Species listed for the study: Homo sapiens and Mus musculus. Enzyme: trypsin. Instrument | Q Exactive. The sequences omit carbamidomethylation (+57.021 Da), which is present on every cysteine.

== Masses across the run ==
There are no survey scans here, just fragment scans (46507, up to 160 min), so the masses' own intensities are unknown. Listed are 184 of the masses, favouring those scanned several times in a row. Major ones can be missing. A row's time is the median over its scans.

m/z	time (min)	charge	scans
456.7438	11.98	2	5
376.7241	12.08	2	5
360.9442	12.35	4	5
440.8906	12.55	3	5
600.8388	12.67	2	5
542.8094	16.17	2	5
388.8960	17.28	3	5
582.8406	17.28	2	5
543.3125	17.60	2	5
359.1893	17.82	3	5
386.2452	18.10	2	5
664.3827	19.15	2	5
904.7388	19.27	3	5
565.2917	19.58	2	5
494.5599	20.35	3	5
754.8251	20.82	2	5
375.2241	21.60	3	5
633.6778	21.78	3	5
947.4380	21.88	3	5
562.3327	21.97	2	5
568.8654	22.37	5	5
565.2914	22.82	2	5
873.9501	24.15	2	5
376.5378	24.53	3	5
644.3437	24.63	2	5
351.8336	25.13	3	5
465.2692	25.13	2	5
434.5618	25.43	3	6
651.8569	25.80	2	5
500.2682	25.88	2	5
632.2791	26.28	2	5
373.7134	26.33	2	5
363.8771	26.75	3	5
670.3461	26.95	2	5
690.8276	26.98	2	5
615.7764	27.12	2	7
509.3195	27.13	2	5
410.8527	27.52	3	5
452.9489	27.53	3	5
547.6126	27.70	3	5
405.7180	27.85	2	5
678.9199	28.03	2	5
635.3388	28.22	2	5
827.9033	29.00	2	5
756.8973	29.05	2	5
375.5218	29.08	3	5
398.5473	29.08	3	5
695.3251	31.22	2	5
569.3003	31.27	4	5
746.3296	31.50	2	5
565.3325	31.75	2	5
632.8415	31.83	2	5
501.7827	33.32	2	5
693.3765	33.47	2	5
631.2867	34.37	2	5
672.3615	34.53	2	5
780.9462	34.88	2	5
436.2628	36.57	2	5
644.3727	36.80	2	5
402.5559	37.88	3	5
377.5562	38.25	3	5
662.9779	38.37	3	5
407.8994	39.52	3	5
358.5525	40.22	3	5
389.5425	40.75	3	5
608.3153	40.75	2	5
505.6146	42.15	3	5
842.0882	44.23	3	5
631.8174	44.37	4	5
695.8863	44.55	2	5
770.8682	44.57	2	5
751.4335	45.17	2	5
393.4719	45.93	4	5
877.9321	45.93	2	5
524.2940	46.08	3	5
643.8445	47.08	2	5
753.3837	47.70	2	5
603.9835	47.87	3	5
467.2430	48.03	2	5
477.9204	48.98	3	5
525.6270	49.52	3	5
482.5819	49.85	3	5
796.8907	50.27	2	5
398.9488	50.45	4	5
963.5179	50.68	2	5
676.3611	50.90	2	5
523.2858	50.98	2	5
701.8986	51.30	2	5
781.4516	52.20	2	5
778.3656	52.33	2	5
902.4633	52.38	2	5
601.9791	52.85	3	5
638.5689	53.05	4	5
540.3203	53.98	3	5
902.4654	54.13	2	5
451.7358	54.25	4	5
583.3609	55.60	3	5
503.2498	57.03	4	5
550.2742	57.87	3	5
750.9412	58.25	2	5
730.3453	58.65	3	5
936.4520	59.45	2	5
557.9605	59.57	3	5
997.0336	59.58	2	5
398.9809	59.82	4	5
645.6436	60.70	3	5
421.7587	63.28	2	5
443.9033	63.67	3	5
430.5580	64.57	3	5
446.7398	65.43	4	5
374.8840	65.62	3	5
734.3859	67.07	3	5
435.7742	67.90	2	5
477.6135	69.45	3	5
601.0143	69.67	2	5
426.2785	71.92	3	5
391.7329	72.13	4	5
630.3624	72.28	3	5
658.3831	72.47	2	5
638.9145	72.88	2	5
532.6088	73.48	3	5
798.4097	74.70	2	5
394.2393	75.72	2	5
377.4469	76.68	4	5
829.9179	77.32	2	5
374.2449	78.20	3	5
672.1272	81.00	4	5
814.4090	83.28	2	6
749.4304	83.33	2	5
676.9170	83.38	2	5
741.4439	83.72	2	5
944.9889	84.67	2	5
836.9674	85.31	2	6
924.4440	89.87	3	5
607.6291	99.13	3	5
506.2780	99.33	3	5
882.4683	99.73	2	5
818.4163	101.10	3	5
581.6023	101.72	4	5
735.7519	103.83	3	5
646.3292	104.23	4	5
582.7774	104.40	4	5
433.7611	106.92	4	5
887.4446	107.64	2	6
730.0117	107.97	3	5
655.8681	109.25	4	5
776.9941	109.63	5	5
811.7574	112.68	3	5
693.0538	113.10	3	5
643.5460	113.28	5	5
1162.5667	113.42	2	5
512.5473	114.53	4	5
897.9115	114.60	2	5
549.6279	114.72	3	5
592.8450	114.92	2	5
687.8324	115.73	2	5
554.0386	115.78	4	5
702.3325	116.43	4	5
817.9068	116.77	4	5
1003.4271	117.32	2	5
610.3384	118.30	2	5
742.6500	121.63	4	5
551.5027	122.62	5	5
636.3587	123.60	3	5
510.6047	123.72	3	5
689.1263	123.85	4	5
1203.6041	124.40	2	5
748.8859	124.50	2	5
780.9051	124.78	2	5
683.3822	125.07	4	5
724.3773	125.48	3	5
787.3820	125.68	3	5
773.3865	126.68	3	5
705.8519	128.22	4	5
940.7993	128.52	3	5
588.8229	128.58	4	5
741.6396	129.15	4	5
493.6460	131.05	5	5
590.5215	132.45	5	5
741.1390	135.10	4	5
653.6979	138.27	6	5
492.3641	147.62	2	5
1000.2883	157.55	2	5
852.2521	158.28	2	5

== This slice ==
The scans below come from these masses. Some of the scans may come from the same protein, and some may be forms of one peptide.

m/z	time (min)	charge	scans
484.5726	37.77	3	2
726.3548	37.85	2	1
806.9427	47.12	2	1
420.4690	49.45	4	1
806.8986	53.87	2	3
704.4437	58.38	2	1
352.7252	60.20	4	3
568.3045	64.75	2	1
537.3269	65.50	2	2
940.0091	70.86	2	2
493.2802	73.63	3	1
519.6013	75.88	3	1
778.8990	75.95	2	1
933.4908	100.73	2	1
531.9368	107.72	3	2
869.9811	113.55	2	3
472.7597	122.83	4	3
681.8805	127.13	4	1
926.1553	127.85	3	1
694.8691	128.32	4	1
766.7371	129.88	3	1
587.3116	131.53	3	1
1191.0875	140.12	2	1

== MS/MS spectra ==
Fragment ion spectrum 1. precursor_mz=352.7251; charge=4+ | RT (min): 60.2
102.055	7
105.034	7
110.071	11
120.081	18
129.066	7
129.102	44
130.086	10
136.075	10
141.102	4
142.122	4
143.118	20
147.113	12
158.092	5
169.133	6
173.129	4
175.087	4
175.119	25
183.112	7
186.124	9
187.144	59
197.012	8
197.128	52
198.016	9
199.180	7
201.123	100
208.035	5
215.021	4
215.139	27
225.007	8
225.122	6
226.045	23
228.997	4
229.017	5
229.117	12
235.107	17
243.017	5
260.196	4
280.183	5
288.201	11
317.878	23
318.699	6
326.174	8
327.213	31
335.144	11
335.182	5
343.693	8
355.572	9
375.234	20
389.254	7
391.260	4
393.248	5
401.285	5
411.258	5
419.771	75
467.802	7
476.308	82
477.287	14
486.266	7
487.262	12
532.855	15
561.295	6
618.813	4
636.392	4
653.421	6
Proposed sequence: ELTLLGKPKRPR (0.99)
Assigned peaks:
175.119  y1
653.421  y5
327.213  y5^2+
391.260  y6^2+
419.771  y7^2+
280.183  y7^3+
476.308  y8^2+
317.878  y8^3+
532.855  y9^2+
355.572  y9^3+
389.254  y10^3+
158.092  y1-NH3
636.392  y5-NH3
318.699  y5-NH3^2+
411.258  y7-NH3^2+
467.802  y8-NH3^2+
225.122  b2-H2O
326.174  b3-H2O
102.055  a1
215.139  a2

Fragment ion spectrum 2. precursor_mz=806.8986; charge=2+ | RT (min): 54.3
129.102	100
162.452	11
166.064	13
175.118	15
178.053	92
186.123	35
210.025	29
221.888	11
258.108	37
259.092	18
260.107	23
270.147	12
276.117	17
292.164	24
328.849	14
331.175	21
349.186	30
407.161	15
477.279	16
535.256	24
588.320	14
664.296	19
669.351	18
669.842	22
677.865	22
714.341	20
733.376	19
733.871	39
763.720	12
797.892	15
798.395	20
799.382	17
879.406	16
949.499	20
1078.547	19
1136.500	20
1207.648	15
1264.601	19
Proposed sequence: GKYKEETIEKMQE (0.99)
Assigned peaks:
276.117  y2
407.161  y3
535.256  y4
664.296  y5
1136.500  y9
1264.601  y10
714.341  y11^2+
186.123  b2
349.186  b3
477.279  b4
949.499  b8
1078.547  b9
669.351  b11^2+
733.376  b12^2+
258.108  y2-H2O
259.092  y2-NH3
331.175  b3-H2O
588.320  b5-H2O
797.892  precursor-H2O^2+
798.395  precursor-NH3^2+
260.107  int(MQ)
292.164  int(KY)

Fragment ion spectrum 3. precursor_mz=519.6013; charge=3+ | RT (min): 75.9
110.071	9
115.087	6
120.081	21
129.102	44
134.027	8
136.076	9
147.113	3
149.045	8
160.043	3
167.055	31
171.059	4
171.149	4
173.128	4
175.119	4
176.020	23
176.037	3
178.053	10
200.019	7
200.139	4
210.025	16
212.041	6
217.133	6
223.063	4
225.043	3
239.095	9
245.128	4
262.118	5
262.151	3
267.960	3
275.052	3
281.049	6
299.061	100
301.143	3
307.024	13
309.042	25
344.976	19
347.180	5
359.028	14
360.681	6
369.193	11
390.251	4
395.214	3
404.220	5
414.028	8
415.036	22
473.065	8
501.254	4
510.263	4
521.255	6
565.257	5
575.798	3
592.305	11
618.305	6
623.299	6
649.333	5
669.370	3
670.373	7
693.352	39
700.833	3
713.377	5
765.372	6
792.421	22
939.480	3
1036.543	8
Proposed sequence: MKFNPFVTSDRSK (0.99)
Assigned peaks:
147.113  y1
390.251  y3
592.305  y5
693.352  y6
347.180  y6^2+
792.421  y7
939.480  y8
1036.543  y9
575.798  y10^2+
649.333  y11^2+
713.377  y12^2+
521.255  b4
618.305  b5
765.372  b6
129.102  y1-H2O
510.263  y9-NH3^2+
301.143  b5-NH3^2+
120.081  immonium F

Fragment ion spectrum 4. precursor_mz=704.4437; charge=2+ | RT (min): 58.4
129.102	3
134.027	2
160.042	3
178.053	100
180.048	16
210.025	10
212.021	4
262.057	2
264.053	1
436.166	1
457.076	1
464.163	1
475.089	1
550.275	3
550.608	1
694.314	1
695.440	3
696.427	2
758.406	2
Proposed sequence: ELTLLGKPKRPR (0.60)
Assigned peaks:
695.440  precursor-H2O^2+

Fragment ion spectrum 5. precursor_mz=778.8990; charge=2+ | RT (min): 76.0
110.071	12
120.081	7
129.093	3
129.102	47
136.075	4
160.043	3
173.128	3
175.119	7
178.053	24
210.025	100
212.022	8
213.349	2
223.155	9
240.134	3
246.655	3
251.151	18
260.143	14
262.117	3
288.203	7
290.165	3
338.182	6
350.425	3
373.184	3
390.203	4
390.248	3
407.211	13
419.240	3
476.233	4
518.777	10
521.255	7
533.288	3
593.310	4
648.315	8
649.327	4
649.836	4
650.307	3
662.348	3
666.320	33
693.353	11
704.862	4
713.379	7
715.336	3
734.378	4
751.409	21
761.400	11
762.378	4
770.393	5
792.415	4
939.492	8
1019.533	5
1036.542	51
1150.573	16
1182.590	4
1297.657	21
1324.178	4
The same neutral mass as scan 3, at another charge and at about the same time. Recurring here: that scan's b4, y3, y6, y7, y8, y9, y11^2+ and y12^2+.
Proposed sequence: MKFNPFVTSDRSK (0.99)
Assigned peaks:
390.248  y3
693.353  y6
792.415  y7
939.492  y8
1036.542  y9
518.777  y9^2+
1150.573  y10
1297.657  y11
649.327  y11^2+
713.379  y12^2+
260.143  b2
407.211  b3
521.255  b4
129.102  y1-H2O
704.862  y12-NH3^2+
770.393  precursor-NH3^2+
120.081  immonium F

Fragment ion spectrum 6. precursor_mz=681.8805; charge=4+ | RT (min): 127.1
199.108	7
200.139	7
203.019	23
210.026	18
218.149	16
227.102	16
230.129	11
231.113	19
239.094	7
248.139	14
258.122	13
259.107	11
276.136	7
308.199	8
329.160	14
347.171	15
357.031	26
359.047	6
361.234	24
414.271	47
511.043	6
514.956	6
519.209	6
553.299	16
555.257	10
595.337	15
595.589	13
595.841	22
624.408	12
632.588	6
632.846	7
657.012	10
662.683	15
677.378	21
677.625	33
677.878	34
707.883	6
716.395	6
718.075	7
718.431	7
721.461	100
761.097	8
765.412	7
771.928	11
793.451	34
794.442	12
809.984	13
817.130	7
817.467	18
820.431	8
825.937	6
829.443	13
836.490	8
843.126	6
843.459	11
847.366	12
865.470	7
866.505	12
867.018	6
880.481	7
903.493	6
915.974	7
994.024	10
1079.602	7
Proposed sequence: QFAPEYEKIANILKDKDPPIPVAK (0.99)
Assigned peaks:
218.149  y2
414.271  y4
624.408  y6
721.461  y7
361.234  y7^2+
836.490  y8
1079.602  y10
809.984  y15^2+
718.075  y19^3+
761.097  y20^3+
793.451  y21^3+
595.337  y21^4+
817.130  y22^3+
276.136  b2
347.171  b3
200.139  y2-H2O
595.841  y11-NH3^2+
258.122  b2-H2O
259.107  b2-NH3
329.160  b3-H2O
555.257  b5-H2O
847.366  b7-H2O
994.024  b17-NH3^2+
248.139  a2
677.378  precursor-H2O^4+
677.625  precursor-NH3^4+
199.108  int(PE-CO)
227.102  int(PE)
308.199  int(PPI)
519.209  int(PEYE)
595.589  y21^4+ isotope
677.878  precursor-NH3^4+ isotope
817.467  y22^3+ isotope

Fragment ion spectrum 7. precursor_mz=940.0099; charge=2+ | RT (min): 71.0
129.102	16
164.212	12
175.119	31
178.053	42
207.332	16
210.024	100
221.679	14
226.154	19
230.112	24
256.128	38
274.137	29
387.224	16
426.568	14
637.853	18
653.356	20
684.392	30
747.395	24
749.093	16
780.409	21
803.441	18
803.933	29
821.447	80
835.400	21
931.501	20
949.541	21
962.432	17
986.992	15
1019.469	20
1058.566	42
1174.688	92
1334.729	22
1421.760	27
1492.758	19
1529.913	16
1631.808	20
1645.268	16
Proposed sequence: SSVLASCPKKPVSSYLR (0.99)
Assigned peaks:
175.119  y1
821.447  y7
949.541  y8
1174.688  y10
1334.729  y11
1421.760  y12
803.441  y14^2+
274.137  b3
387.224  b4
1058.566  b10
256.128  b3-H2O
931.501  precursor-NH3^2+
226.154  int(PK)

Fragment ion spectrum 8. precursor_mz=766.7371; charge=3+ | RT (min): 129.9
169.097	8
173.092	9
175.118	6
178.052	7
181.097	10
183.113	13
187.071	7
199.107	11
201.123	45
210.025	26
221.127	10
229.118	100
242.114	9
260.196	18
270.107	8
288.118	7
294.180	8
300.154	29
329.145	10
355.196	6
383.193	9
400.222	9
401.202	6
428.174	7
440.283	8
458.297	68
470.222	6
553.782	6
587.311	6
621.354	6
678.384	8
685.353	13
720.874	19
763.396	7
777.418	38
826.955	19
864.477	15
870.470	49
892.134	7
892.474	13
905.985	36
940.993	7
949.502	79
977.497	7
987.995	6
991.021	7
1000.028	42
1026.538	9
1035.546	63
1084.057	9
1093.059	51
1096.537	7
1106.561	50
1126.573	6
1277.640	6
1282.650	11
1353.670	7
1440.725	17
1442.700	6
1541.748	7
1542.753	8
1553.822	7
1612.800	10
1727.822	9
Proposed sequence: IDATSASVLASRFDVSGYPTIK (0.99)
Assigned peaks:
260.196  y2
458.297  y4
621.354  y5
678.384  y6
864.477  y8
1126.573  y10
685.353  y12^2+
720.874  y13^2+
1553.822  y14
777.418  y14^2+
826.955  y15^2+
870.470  y16^2+
905.985  y17^2+
949.502  y18^2+
1000.028  y19^2+
1035.546  y20^2+
1093.059  y21^2+
229.118  b2
300.154  b3
401.202  b4
440.283  y4-H2O
940.993  y18-NH3^2+
991.021  y19-H2O^2+
1026.538  y20-H2O^2+
1084.057  y21-H2O^2+
383.193  b4-H2O
470.222  b5-H2O
201.123  a2
173.092  int(AT)
181.097  int(PT-H2O)
187.071  int(DA)
199.107  int(PT)
270.107  int(DAT-H2O)
288.118  int(DAT)

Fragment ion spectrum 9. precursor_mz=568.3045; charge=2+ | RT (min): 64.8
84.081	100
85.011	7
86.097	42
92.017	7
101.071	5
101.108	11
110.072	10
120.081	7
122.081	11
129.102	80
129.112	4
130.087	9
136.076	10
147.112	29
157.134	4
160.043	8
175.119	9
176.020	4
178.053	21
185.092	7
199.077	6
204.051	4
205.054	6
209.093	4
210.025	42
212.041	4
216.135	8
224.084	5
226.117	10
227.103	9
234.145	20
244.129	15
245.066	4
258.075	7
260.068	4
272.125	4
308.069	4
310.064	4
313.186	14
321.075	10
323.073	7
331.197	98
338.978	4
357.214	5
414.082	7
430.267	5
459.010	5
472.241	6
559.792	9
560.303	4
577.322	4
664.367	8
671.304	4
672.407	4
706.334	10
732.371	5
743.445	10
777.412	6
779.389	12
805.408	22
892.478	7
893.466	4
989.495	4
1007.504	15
Proposed sequence: KDIDSFVPSK (0.99)
Assigned peaks:
147.112  y1
234.145  y2
331.197  y3
430.267  y4
664.367  y6
779.389  y7
892.478  y8
1007.504  y9
244.129  b2
357.214  b3
472.241  b4
706.334  b6
805.408  b7
989.495  b9
129.102  y1-H2O
130.087  y1-NH3
313.186  y3-H2O
560.303  y5-NH3
226.117  b2-H2O
227.103  b2-NH3
101.108  a1
216.135  a2
777.412  a7
559.792  precursor-NH3^2+
185.092  int(PS)
84.081  immonium K-NH3
86.097  immonium L/I
120.081  immonium F

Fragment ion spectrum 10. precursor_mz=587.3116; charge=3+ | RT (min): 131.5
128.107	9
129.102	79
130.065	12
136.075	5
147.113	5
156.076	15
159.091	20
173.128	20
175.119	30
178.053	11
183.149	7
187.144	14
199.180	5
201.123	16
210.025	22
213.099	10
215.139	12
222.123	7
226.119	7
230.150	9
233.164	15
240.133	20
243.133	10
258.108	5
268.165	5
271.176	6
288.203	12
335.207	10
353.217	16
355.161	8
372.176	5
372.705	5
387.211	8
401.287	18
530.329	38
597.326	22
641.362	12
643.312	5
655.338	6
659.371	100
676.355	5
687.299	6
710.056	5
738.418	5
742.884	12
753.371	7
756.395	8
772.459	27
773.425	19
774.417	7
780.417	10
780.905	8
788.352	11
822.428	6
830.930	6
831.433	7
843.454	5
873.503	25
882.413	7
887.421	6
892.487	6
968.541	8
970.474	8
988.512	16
Proposed sequence: VTKEQWDTIEELIR (0.99)
Assigned peaks:
175.119  y1
288.203  y2
401.287  y3
530.329  y4
659.371  y5
772.459  y6
873.503  y7
830.930  y13^2+
201.123  b2
887.421  b7
271.176  y2-NH3
641.362  y5-H2O
173.128  a2
187.144  int(TI-CO)
215.139  int(TI)
230.150  int(TK)
243.133  int(IE)
258.108  int(EQ)
372.176  int(IEE)
159.091  immonium W
831.433  y13^2+ isotope

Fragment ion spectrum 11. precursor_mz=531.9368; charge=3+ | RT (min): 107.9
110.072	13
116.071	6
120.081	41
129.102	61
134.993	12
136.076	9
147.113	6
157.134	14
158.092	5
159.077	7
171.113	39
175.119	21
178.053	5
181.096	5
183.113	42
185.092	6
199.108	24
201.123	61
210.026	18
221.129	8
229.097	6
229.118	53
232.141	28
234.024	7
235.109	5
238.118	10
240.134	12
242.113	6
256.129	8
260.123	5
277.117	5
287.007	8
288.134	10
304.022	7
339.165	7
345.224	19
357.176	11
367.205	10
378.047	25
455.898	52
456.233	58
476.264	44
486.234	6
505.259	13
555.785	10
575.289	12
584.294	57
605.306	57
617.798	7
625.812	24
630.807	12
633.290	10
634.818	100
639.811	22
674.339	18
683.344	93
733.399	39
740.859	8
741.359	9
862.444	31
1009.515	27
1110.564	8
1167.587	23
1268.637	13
Proposed sequence: LDPTGTFEKEMIGR (0.99)
Assigned peaks:
175.119  y1
232.141  y2
345.224  y3
476.264  y4
605.306  y5
733.399  y6
367.205  y6^2+
862.444  y7
1009.515  y8
505.259  y8^2+
1110.564  y9
555.785  y9^2+
1167.587  y10
584.294  y10^2+
1268.637  y11
634.818  y11^2+
683.344  y12^2+
455.898  y12^3+
740.859  y13^2+
229.118  b2
158.092  y1-NH3
575.289  y10-H2O^2+
625.812  y11-H2O^2+
674.339  y12-H2O^2+
201.123  a2
159.077  int(TG)
171.113  int(IG)
181.096  int(PT-H2O)
199.108  int(PT)
238.118  int(PTG-H2O)
242.113  int(TGT-H2O)
256.129  int(PTG)
260.123  int(TGT)
277.117  int(FE)
357.176  int(PTGT)
633.290  int(PTGTFE)
120.081  immonium F
456.233  y12^3+ isotope
741.359  y13^2+ isotope

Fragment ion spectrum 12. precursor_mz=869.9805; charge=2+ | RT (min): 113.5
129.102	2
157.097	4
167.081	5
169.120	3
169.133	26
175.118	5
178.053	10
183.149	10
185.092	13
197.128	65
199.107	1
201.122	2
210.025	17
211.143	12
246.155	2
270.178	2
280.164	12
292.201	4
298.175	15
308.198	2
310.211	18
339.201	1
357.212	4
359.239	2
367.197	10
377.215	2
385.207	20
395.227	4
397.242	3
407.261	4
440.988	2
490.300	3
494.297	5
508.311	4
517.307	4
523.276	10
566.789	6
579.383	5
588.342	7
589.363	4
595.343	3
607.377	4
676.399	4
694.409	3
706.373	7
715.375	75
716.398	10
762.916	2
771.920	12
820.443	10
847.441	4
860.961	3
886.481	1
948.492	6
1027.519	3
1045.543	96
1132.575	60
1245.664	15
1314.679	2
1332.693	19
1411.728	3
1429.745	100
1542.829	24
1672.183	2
Proposed sequence: VPLPSLSPTMQAGTIAR (0.99)
Assigned peaks:
175.118  y1
246.155  y2
359.239  y3
517.307  y5
588.342  y6
716.398  y7
847.441  y8
948.492  y9
1045.543  y10
523.276  y10^2+
1132.575  y11
566.789  y11^2+
1245.664  y12
1332.693  y13
1429.745  y14
715.375  y14^2+
1542.829  y15
771.920  y15^2+
820.443  y16^2+
197.128  b2
310.211  b3
407.261  b4
494.297  b5
607.377  b6
694.409  b7
1027.519  y10-H2O
1314.679  y13-H2O
1411.728  y14-H2O
706.373  y14-H2O^2+
762.916  y15-H2O^2+
292.201  b3-H2O
589.363  b6-H2O
676.399  b7-H2O
169.133  a2
579.383  a6
860.961  precursor-H2O^2+
157.097  int(PS-CO)
167.081  int(PS-H2O)
183.149  int(PL-CO)
185.092  int(PS)
199.107  int(PT)
201.122  int(SL)
211.143  int(PL)
280.164  int(LPS-H2O)
298.175  int(LPS)
308.198  int(PLP)
385.207  int(PSLS)
395.227  int(PLPS)
508.311  int(PLPSL)
595.343  int(PLPSLS)

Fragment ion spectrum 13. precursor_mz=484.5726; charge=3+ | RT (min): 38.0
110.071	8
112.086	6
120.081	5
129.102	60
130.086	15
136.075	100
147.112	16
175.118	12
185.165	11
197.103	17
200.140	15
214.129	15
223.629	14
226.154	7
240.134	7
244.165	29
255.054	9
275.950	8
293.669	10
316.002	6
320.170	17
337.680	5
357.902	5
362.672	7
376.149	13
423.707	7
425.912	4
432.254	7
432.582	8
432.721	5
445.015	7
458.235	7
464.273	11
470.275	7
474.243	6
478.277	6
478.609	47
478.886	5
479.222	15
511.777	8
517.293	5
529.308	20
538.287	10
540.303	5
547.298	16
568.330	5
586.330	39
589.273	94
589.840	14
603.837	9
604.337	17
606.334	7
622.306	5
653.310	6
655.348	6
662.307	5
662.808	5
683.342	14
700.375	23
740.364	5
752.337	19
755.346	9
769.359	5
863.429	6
Proposed sequence: GRPYDYNGPREK (0.99)
Assigned peaks:
147.112  y1
432.254  y3
529.308  y4
586.330  y5
293.669  y5^2+
700.375  y6
863.429  y7
214.129  b2
474.243  b4
589.273  b5
752.337  b6
653.310  b11^2+
129.102  y1-H2O
130.086  y1-NH3
568.330  y5-H2O
683.342  y6-NH3
423.707  y7-NH3^2+
197.103  b2-NH3
376.149  int(PYD)
112.086  immonium R-NH3
136.075  immonium Y

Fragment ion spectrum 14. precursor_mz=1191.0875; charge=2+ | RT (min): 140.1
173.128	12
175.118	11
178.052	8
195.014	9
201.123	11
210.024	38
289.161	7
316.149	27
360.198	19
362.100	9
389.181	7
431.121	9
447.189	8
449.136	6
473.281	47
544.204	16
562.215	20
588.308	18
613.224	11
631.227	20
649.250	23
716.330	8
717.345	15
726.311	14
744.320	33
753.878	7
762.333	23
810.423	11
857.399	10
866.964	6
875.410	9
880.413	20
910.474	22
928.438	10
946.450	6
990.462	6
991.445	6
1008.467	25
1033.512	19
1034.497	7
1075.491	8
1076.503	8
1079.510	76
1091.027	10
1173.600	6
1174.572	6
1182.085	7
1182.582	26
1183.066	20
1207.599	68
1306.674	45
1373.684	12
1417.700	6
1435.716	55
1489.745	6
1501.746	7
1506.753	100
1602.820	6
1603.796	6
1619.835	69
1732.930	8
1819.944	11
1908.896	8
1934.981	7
Proposed sequence: SLDMDSIIAEVKAQYEDIANR (0.99)
Assigned peaks:
175.118  y1
289.161  y2
360.198  y3
473.281  y4
588.308  y5
717.345  y6
880.413  y7
1008.467  y8
1079.510  y9
1207.599  y10
1306.674  y11
1435.716  y12
1506.753  y13
753.878  y13^2+
1619.835  y14
810.423  y14^2+
1732.930  y15
866.964  y15^2+
1819.944  y16
910.474  y16^2+
1934.981  y17
1033.512  y18^2+
1091.027  y19^2+
201.123  b2
316.149  b3
447.189  b4
562.215  b5
649.250  b6
762.333  b7
875.410  b8
946.450  b9
1075.491  b10
1174.572  b11
1373.684  b13
1501.746  b14
1908.896  b17
990.462  y8-H2O
991.445  y8-NH3
1417.700  y12-H2O
1602.820  y14-NH3
544.204  b5-H2O
744.320  b7-H2O
857.399  b8-H2O
928.438  b9-H2O
173.128  a2
1182.085  precursor-H2O^2+
1182.582  precursor-NH3^2+
362.100  int(DMD)
1076.503  b10 isotope

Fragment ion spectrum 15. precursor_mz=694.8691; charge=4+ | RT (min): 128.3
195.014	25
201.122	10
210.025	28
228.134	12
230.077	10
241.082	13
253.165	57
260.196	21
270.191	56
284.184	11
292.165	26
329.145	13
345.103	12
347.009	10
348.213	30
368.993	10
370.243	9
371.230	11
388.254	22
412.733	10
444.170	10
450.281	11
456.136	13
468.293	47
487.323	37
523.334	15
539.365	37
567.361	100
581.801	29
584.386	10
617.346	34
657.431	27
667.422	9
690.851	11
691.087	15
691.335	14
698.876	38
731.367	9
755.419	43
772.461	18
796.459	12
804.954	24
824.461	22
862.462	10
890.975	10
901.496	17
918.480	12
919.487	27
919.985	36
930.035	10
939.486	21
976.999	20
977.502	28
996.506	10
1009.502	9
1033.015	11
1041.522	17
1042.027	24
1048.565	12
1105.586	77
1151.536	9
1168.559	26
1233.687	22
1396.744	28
Proposed sequence: IRPTVQEDGGDVIYKGFEDGIVQLK (0.99)
Assigned peaks:
260.196  y2
388.254  y3
487.323  y4
657.431  y6
772.461  y7
901.496  y8
1048.565  y9
1105.586  y10
1233.687  y11
617.346  y11^2+
1396.744  y12
698.876  y12^2+
755.419  y13^2+
804.954  y14^2+
862.462  y15^2+
890.975  y16^2+
919.487  y17^2+
976.999  y18^2+
1041.522  y19^2+
270.191  b2
468.293  b4
567.361  b5
284.184  b5^2+
348.213  b6^2+
824.461  b7
412.733  b7^2+
939.486  b8
996.506  b9
1168.559  b11
370.243  y3-H2O
371.230  y3-NH3
1033.015  y19-NH3^2+
253.165  b2-NH3
450.281  b4-H2O
1151.536  b11-NH3
539.365  a5
201.122  int(TV)
228.134  int(VQ)
230.077  int(DGG)
292.165  int(YK)
329.145  int(GGDV)
345.103  int(DGGD)
919.985  y17^2+ isotope
977.502  y18^2+ isotope
1042.027  y19^2+ isotope

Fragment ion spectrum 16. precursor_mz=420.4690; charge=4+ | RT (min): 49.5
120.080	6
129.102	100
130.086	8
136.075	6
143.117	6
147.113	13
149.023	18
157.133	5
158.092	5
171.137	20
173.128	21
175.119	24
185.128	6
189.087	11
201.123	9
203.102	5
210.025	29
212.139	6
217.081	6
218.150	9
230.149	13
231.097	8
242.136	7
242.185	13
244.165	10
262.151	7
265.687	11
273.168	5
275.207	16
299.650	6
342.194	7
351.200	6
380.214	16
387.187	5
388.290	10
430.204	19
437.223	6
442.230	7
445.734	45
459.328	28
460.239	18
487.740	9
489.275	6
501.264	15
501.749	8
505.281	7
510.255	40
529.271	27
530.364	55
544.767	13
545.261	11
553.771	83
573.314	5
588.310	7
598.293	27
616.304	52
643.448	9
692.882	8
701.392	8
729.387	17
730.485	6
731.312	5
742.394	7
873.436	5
Proposed sequence: TKTEISEMNRNISR (0.99)
Assigned peaks:
175.119  y1
262.151  y2
489.275  y4
380.214  y6^2+
445.734  y7^2+
510.255  y8^2+
553.771  y9^2+
230.149  b2
460.239  b4
158.092  y1-NH3
742.394  y6-NH3
873.436  y7-NH3
437.223  y7-NH3^2+
544.767  y9-H2O^2+
545.261  y9-NH3^2+
212.139  b2-H2O
442.230  b4-H2O

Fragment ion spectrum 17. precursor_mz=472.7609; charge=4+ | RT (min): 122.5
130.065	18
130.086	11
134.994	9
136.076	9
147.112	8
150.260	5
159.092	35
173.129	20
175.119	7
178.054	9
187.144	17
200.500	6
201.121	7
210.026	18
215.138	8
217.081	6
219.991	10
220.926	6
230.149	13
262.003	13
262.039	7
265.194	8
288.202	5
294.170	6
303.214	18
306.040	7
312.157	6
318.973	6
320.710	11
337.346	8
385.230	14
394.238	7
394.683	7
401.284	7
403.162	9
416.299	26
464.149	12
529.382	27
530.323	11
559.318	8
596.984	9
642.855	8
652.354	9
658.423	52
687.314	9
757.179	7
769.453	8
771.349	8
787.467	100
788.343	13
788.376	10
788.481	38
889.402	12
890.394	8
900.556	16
Compared with scan 10, this peptide measures about 128.10 Da heavier. The peaks in common include scan 10's b2. Shifted by that mass: that scan's y1 to 303.214 (y2 here), y2 to 416.299 (y3 here), y3 to 529.382 (y4 here), y4 to 658.423 (y5 here), y5 to 787.467 (y6 here).
Proposed sequence: VTKEQWDTIEELIRK (0.99)
Assigned peaks:
147.112  y1
303.214  y2
416.299  y3
529.382  y4
265.194  y4^2+
658.423  y5
787.467  y6
394.238  y6^2+
900.556  y7
596.984  y14^3+
201.121  b2
130.086  y1-NH3
320.710  y5-H2O^2+
769.453  y6-H2O
385.230  y6-H2O^2+
642.855  y10-H2O^2+
173.129  a2
187.144  int(TI-CO)
215.138  int(TI)
217.081  int(DT)
230.149  int(TK)
403.162  int(WDT)
159.092  immonium W

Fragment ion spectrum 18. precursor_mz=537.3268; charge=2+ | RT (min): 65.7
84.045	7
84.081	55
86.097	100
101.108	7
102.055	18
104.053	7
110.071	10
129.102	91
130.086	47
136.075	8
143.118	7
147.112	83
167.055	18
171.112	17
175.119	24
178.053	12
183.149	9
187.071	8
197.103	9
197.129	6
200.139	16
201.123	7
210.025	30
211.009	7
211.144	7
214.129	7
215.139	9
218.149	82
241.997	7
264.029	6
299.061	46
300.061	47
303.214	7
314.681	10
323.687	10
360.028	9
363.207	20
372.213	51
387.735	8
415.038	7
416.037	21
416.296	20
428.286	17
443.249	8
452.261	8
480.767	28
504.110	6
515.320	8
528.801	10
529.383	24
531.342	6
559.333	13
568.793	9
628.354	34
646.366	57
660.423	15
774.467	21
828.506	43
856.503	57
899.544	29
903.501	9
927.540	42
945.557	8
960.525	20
Proposed sequence: GRVFVSPLAK (0.99)
Assigned peaks:
147.112  y1
218.149  y2
428.286  y4
515.320  y5
214.129  b2
559.333  b5
646.366  b6
323.687  b6^2+
372.213  b7^2+
856.503  b8
927.540  b9
129.102  y1-H2O
130.086  y1-NH3
200.139  y2-H2O
201.123  y2-NH3
197.103  b2-NH3
628.354  b6-H2O
314.681  b6-H2O^2+
363.207  b7-H2O^2+
531.342  a5
828.506  a8
899.544  a9
183.149  int(PL-CO)
211.144  int(PL)
84.081  immonium K-NH3
86.097  immonium L/I
101.108  immonium K

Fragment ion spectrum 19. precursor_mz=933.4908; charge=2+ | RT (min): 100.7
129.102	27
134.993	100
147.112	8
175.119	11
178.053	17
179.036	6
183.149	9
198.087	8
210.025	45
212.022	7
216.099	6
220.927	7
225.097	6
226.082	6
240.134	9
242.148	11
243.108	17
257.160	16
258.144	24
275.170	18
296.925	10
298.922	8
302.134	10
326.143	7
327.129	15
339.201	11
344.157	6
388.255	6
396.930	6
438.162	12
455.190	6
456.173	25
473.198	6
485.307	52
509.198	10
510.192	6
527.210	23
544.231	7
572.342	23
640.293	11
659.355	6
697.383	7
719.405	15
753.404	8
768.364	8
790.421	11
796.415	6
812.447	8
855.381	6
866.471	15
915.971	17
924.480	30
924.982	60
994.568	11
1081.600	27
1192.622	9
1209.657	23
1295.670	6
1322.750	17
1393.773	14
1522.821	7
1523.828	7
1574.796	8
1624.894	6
Proposed sequence: QNTEALQSKFFSPLQK (0.99)
Assigned peaks:
147.112  y1
275.170  y2
388.255  y3
485.307  y4
572.342  y5
719.405  y6
866.471  y7
994.568  y8
1081.600  y9
1209.657  y10
1322.750  y11
1393.773  y12
697.383  y12^2+
1522.821  y13
812.447  y14^2+
243.108  b2
344.157  b3
473.198  b4
544.231  b5
796.415  b14^2+
129.102  y1-H2O
257.160  y2-H2O
258.144  y2-NH3
1192.622  y10-NH3
753.404  y13-NH3^2+
225.097  b2-H2O
226.082  b2-NH3
326.143  b3-H2O
327.129  b3-NH3
455.190  b4-H2O
456.173  b4-NH3
527.210  b5-NH3
640.293  b6-NH3
855.381  b8-NH3
1574.796  b14-NH3
924.480  precursor-H2O^2+
924.982  precursor-NH3^2+
198.087  int(NT-H2O)
216.099  int(NT)
242.148  int(LQ)
302.134  int(TEA)
339.201  int(PLQ)
1523.828  y13 isotope

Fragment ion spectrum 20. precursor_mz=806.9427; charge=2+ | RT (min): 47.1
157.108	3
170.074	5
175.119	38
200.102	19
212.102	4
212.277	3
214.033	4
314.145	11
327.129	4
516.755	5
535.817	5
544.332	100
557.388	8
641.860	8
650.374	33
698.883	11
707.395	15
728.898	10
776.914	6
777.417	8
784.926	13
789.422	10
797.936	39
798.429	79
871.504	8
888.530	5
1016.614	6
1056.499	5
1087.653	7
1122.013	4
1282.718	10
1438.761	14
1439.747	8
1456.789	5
Proposed sequence: AQNPDAKTTELIRR (0.99)
Assigned peaks:
175.119  y1
557.388  y4
888.530  y7
1016.614  y8
1087.653  y9
544.332  y9^2+
650.374  y11^2+
707.395  y12^2+
200.102  b2
314.145  b3
1056.499  b10
1438.761  b13
157.108  y1-H2O
871.504  y7-NH3
535.817  y9-NH3^2+
1282.718  y11-NH3
641.860  y11-NH3^2+
698.883  y12-NH3^2+
797.936  precursor-H2O^2+
798.429  precursor-NH3^2+
212.102  int(NP)
327.129  int(NPD)

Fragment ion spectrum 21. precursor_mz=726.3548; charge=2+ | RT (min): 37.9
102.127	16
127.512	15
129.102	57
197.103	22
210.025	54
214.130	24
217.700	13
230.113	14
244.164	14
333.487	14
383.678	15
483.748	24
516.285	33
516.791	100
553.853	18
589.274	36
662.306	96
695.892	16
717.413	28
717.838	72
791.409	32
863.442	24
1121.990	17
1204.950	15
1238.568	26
The same neutral mass as scan 13, in a different charge state and at about the same time. Shared peaks include scan 13's b2, b5 and y7.
Proposed sequence: GRPYDYNGPREK (0.60)
Assigned peaks:
863.442  y7
1238.568  y10
214.130  b2
589.274  b5
129.102  y1-H2O
197.103  b2-NH3
717.838  precursor-NH3^2+

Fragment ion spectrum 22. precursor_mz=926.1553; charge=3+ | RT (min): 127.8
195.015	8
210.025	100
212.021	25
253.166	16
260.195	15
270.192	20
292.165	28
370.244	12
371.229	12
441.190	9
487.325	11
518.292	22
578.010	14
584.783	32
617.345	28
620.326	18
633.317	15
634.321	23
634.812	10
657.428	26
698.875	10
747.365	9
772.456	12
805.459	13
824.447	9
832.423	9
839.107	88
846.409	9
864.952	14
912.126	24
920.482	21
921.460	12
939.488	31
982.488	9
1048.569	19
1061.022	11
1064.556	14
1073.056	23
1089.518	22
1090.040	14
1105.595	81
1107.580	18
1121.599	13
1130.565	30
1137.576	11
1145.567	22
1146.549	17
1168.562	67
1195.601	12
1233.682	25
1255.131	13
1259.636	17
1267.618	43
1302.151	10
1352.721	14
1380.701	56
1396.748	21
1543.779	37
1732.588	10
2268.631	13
The same neutral mass as scan 15, at another charge and at about the same time. Shared peaks include that scan's y6, y7, y9, y10, y11, y11^2+, y12 and y12^2+.
Proposed sequence: IRPTVQEDGGDVIYKGFEDGIVQLK (0.99)
Assigned peaks:
260.195  y2
487.325  y4
657.428  y6
772.456  y7
1048.569  y9
1105.595  y10
1233.682  y11
617.345  y11^2+
1396.748  y12
698.875  y12^2+
270.192  b2
939.488  b8
1168.562  b11
584.783  b11^2+
1267.618  b12
634.321  b12^2+
1380.701  b13
1543.779  b14
864.952  b16^2+
1145.567  b21^2+
370.244  y3-H2O
371.229  y3-NH3
253.166  b2-NH3
1352.721  a13
920.482  precursor-NH3^3+
292.165  int(YK)

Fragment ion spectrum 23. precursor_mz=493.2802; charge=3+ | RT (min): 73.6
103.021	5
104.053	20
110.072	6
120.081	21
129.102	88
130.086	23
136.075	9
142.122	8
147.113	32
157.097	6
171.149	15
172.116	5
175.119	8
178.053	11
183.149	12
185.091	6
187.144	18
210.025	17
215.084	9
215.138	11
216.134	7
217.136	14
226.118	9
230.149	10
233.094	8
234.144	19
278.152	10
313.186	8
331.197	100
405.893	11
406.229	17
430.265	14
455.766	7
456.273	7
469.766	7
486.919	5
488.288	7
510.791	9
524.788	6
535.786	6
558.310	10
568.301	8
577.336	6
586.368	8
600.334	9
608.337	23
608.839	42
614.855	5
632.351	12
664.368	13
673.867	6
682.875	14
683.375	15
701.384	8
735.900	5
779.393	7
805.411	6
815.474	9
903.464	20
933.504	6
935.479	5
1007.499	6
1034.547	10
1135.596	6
Compared with scan 9, the neutral mass is about 342.22 Da heavier. Recurring here: that scan's y1, y2, y3, y4, y6, y7 and y9.
Proposed sequence: ITKKDIDSFVPSK (0.99)
Assigned peaks:
147.113  y1
234.144  y2
331.197  y3
430.265  y4
577.336  y5
664.368  y6
779.393  y7
1007.499  y9
1135.596  y10
568.301  y10^2+
632.351  y11^2+
682.875  y12^2+
215.138  b2
524.788  b9^2+
129.102  y1-H2O
130.086  y1-NH3
216.134  y2-H2O
313.186  y3-H2O
157.097  y3-H2O^2+
673.867  y12-H2O^2+
187.144  a2
120.081  immonium F
683.375  y12^2+ isotope

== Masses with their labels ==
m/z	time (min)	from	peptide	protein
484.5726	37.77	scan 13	GRPYDYNGPREK	PDIA4
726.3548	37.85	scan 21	GRPYDYNGPREK (uncertain)	PDIA4, if the peptide is right
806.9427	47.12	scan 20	AQNPDAKTTELIRR	TFAM
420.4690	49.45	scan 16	TKTEISEMNRNISR	KRT8 (or a close relative)
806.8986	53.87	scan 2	GKYKEETIEKMQE	RPL26
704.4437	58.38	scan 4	ELTLLGKPKRPR (uncertain)	TFAM, if the peptide is right
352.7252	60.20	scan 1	ELTLLGKPKRPR	TFAM
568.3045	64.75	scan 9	KDIDSFVPSK	DLAT
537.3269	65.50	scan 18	GRVFVSPLAK	DLAT
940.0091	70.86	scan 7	SSVLASCPKKPVSSYLR	TFAM
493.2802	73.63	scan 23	ITKKDIDSFVPSK	DLAT
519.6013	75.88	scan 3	MKFNPFVTSDRSK	RPL26 (or a close relative)
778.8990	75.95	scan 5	MKFNPFVTSDRSK	RPL26 (or a close relative)
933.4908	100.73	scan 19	QNTEALQSKFFSPLQK	DECR1
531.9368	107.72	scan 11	LDPTGTFEKEMIGR	DECR1
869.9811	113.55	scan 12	VPLPSLSPTMQAGTIAR	DLAT
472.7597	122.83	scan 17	VTKEQWDTIEELIRK	DECR1
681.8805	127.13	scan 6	QFAPEYEKIANILKDKDPPIPVAK	PDIA4
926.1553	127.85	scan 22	IRPTVQEDGGDVIYKGFEDGIVQLK	NFU1
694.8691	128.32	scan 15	IRPTVQEDGGDVIYKGFEDGIVQLK	NFU1
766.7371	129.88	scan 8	IDATSASVLASRFDVSGYPTIK	PDIA4
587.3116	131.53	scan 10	VTKEQWDTIEELIR	DECR1
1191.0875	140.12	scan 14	SLDMDSIIAEVKAQYEDIANR	KRT8 (or a close relative)

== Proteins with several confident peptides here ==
- Scans 1, 7 and 20: 3 peptides of Transcription factor A, mitochondrial (TFAM, Q00059). These scans cover residues 43-59, 70-83 and 148-159 of its 246 residues. Scan 4 may belong here too.
- Scans 2, 3 and 5: 2 peptides of Large ribosomal subunit protein uL24 (RPL26, P61254). These scans cover residues 1-13 and 133-145 of its 145 residues. 1 of the peptides could also come from a close relative.
- Scans 6, 8 and 13: 3 peptides of Protein disulfide-isomerase A4 (PDIA4, P13667). These scans cover residues 96-141 and 261-272 of its 645 residues. Scan 21 may belong here too.
- Scans 9, 12, 18 and 23: 4 peptides of Dihydrolipoyllysine-residue acetyltransferase component of pyruvate dehydrogenase complex, mitochondrial (DLAT, P10515). These scans cover residues 94-110, 353-362 and 384-396 of its 647 residues.
- Scans 10, 11, 17 and 19: 4 peptides of 2,4-dienoyl-CoA reductase [(3E)-enoyl-CoA-producing], mitochondrial (DECR1, Q16698). These scans cover residues 34-49, 252-265 and 317-331 of its 335 residues.
- Scans 14 and 16: 2 peptides of Keratin, type II cytoskeletal 8 (KRT8, P05787). These scans cover residues 253-273 and 303-316 of its 483 residues.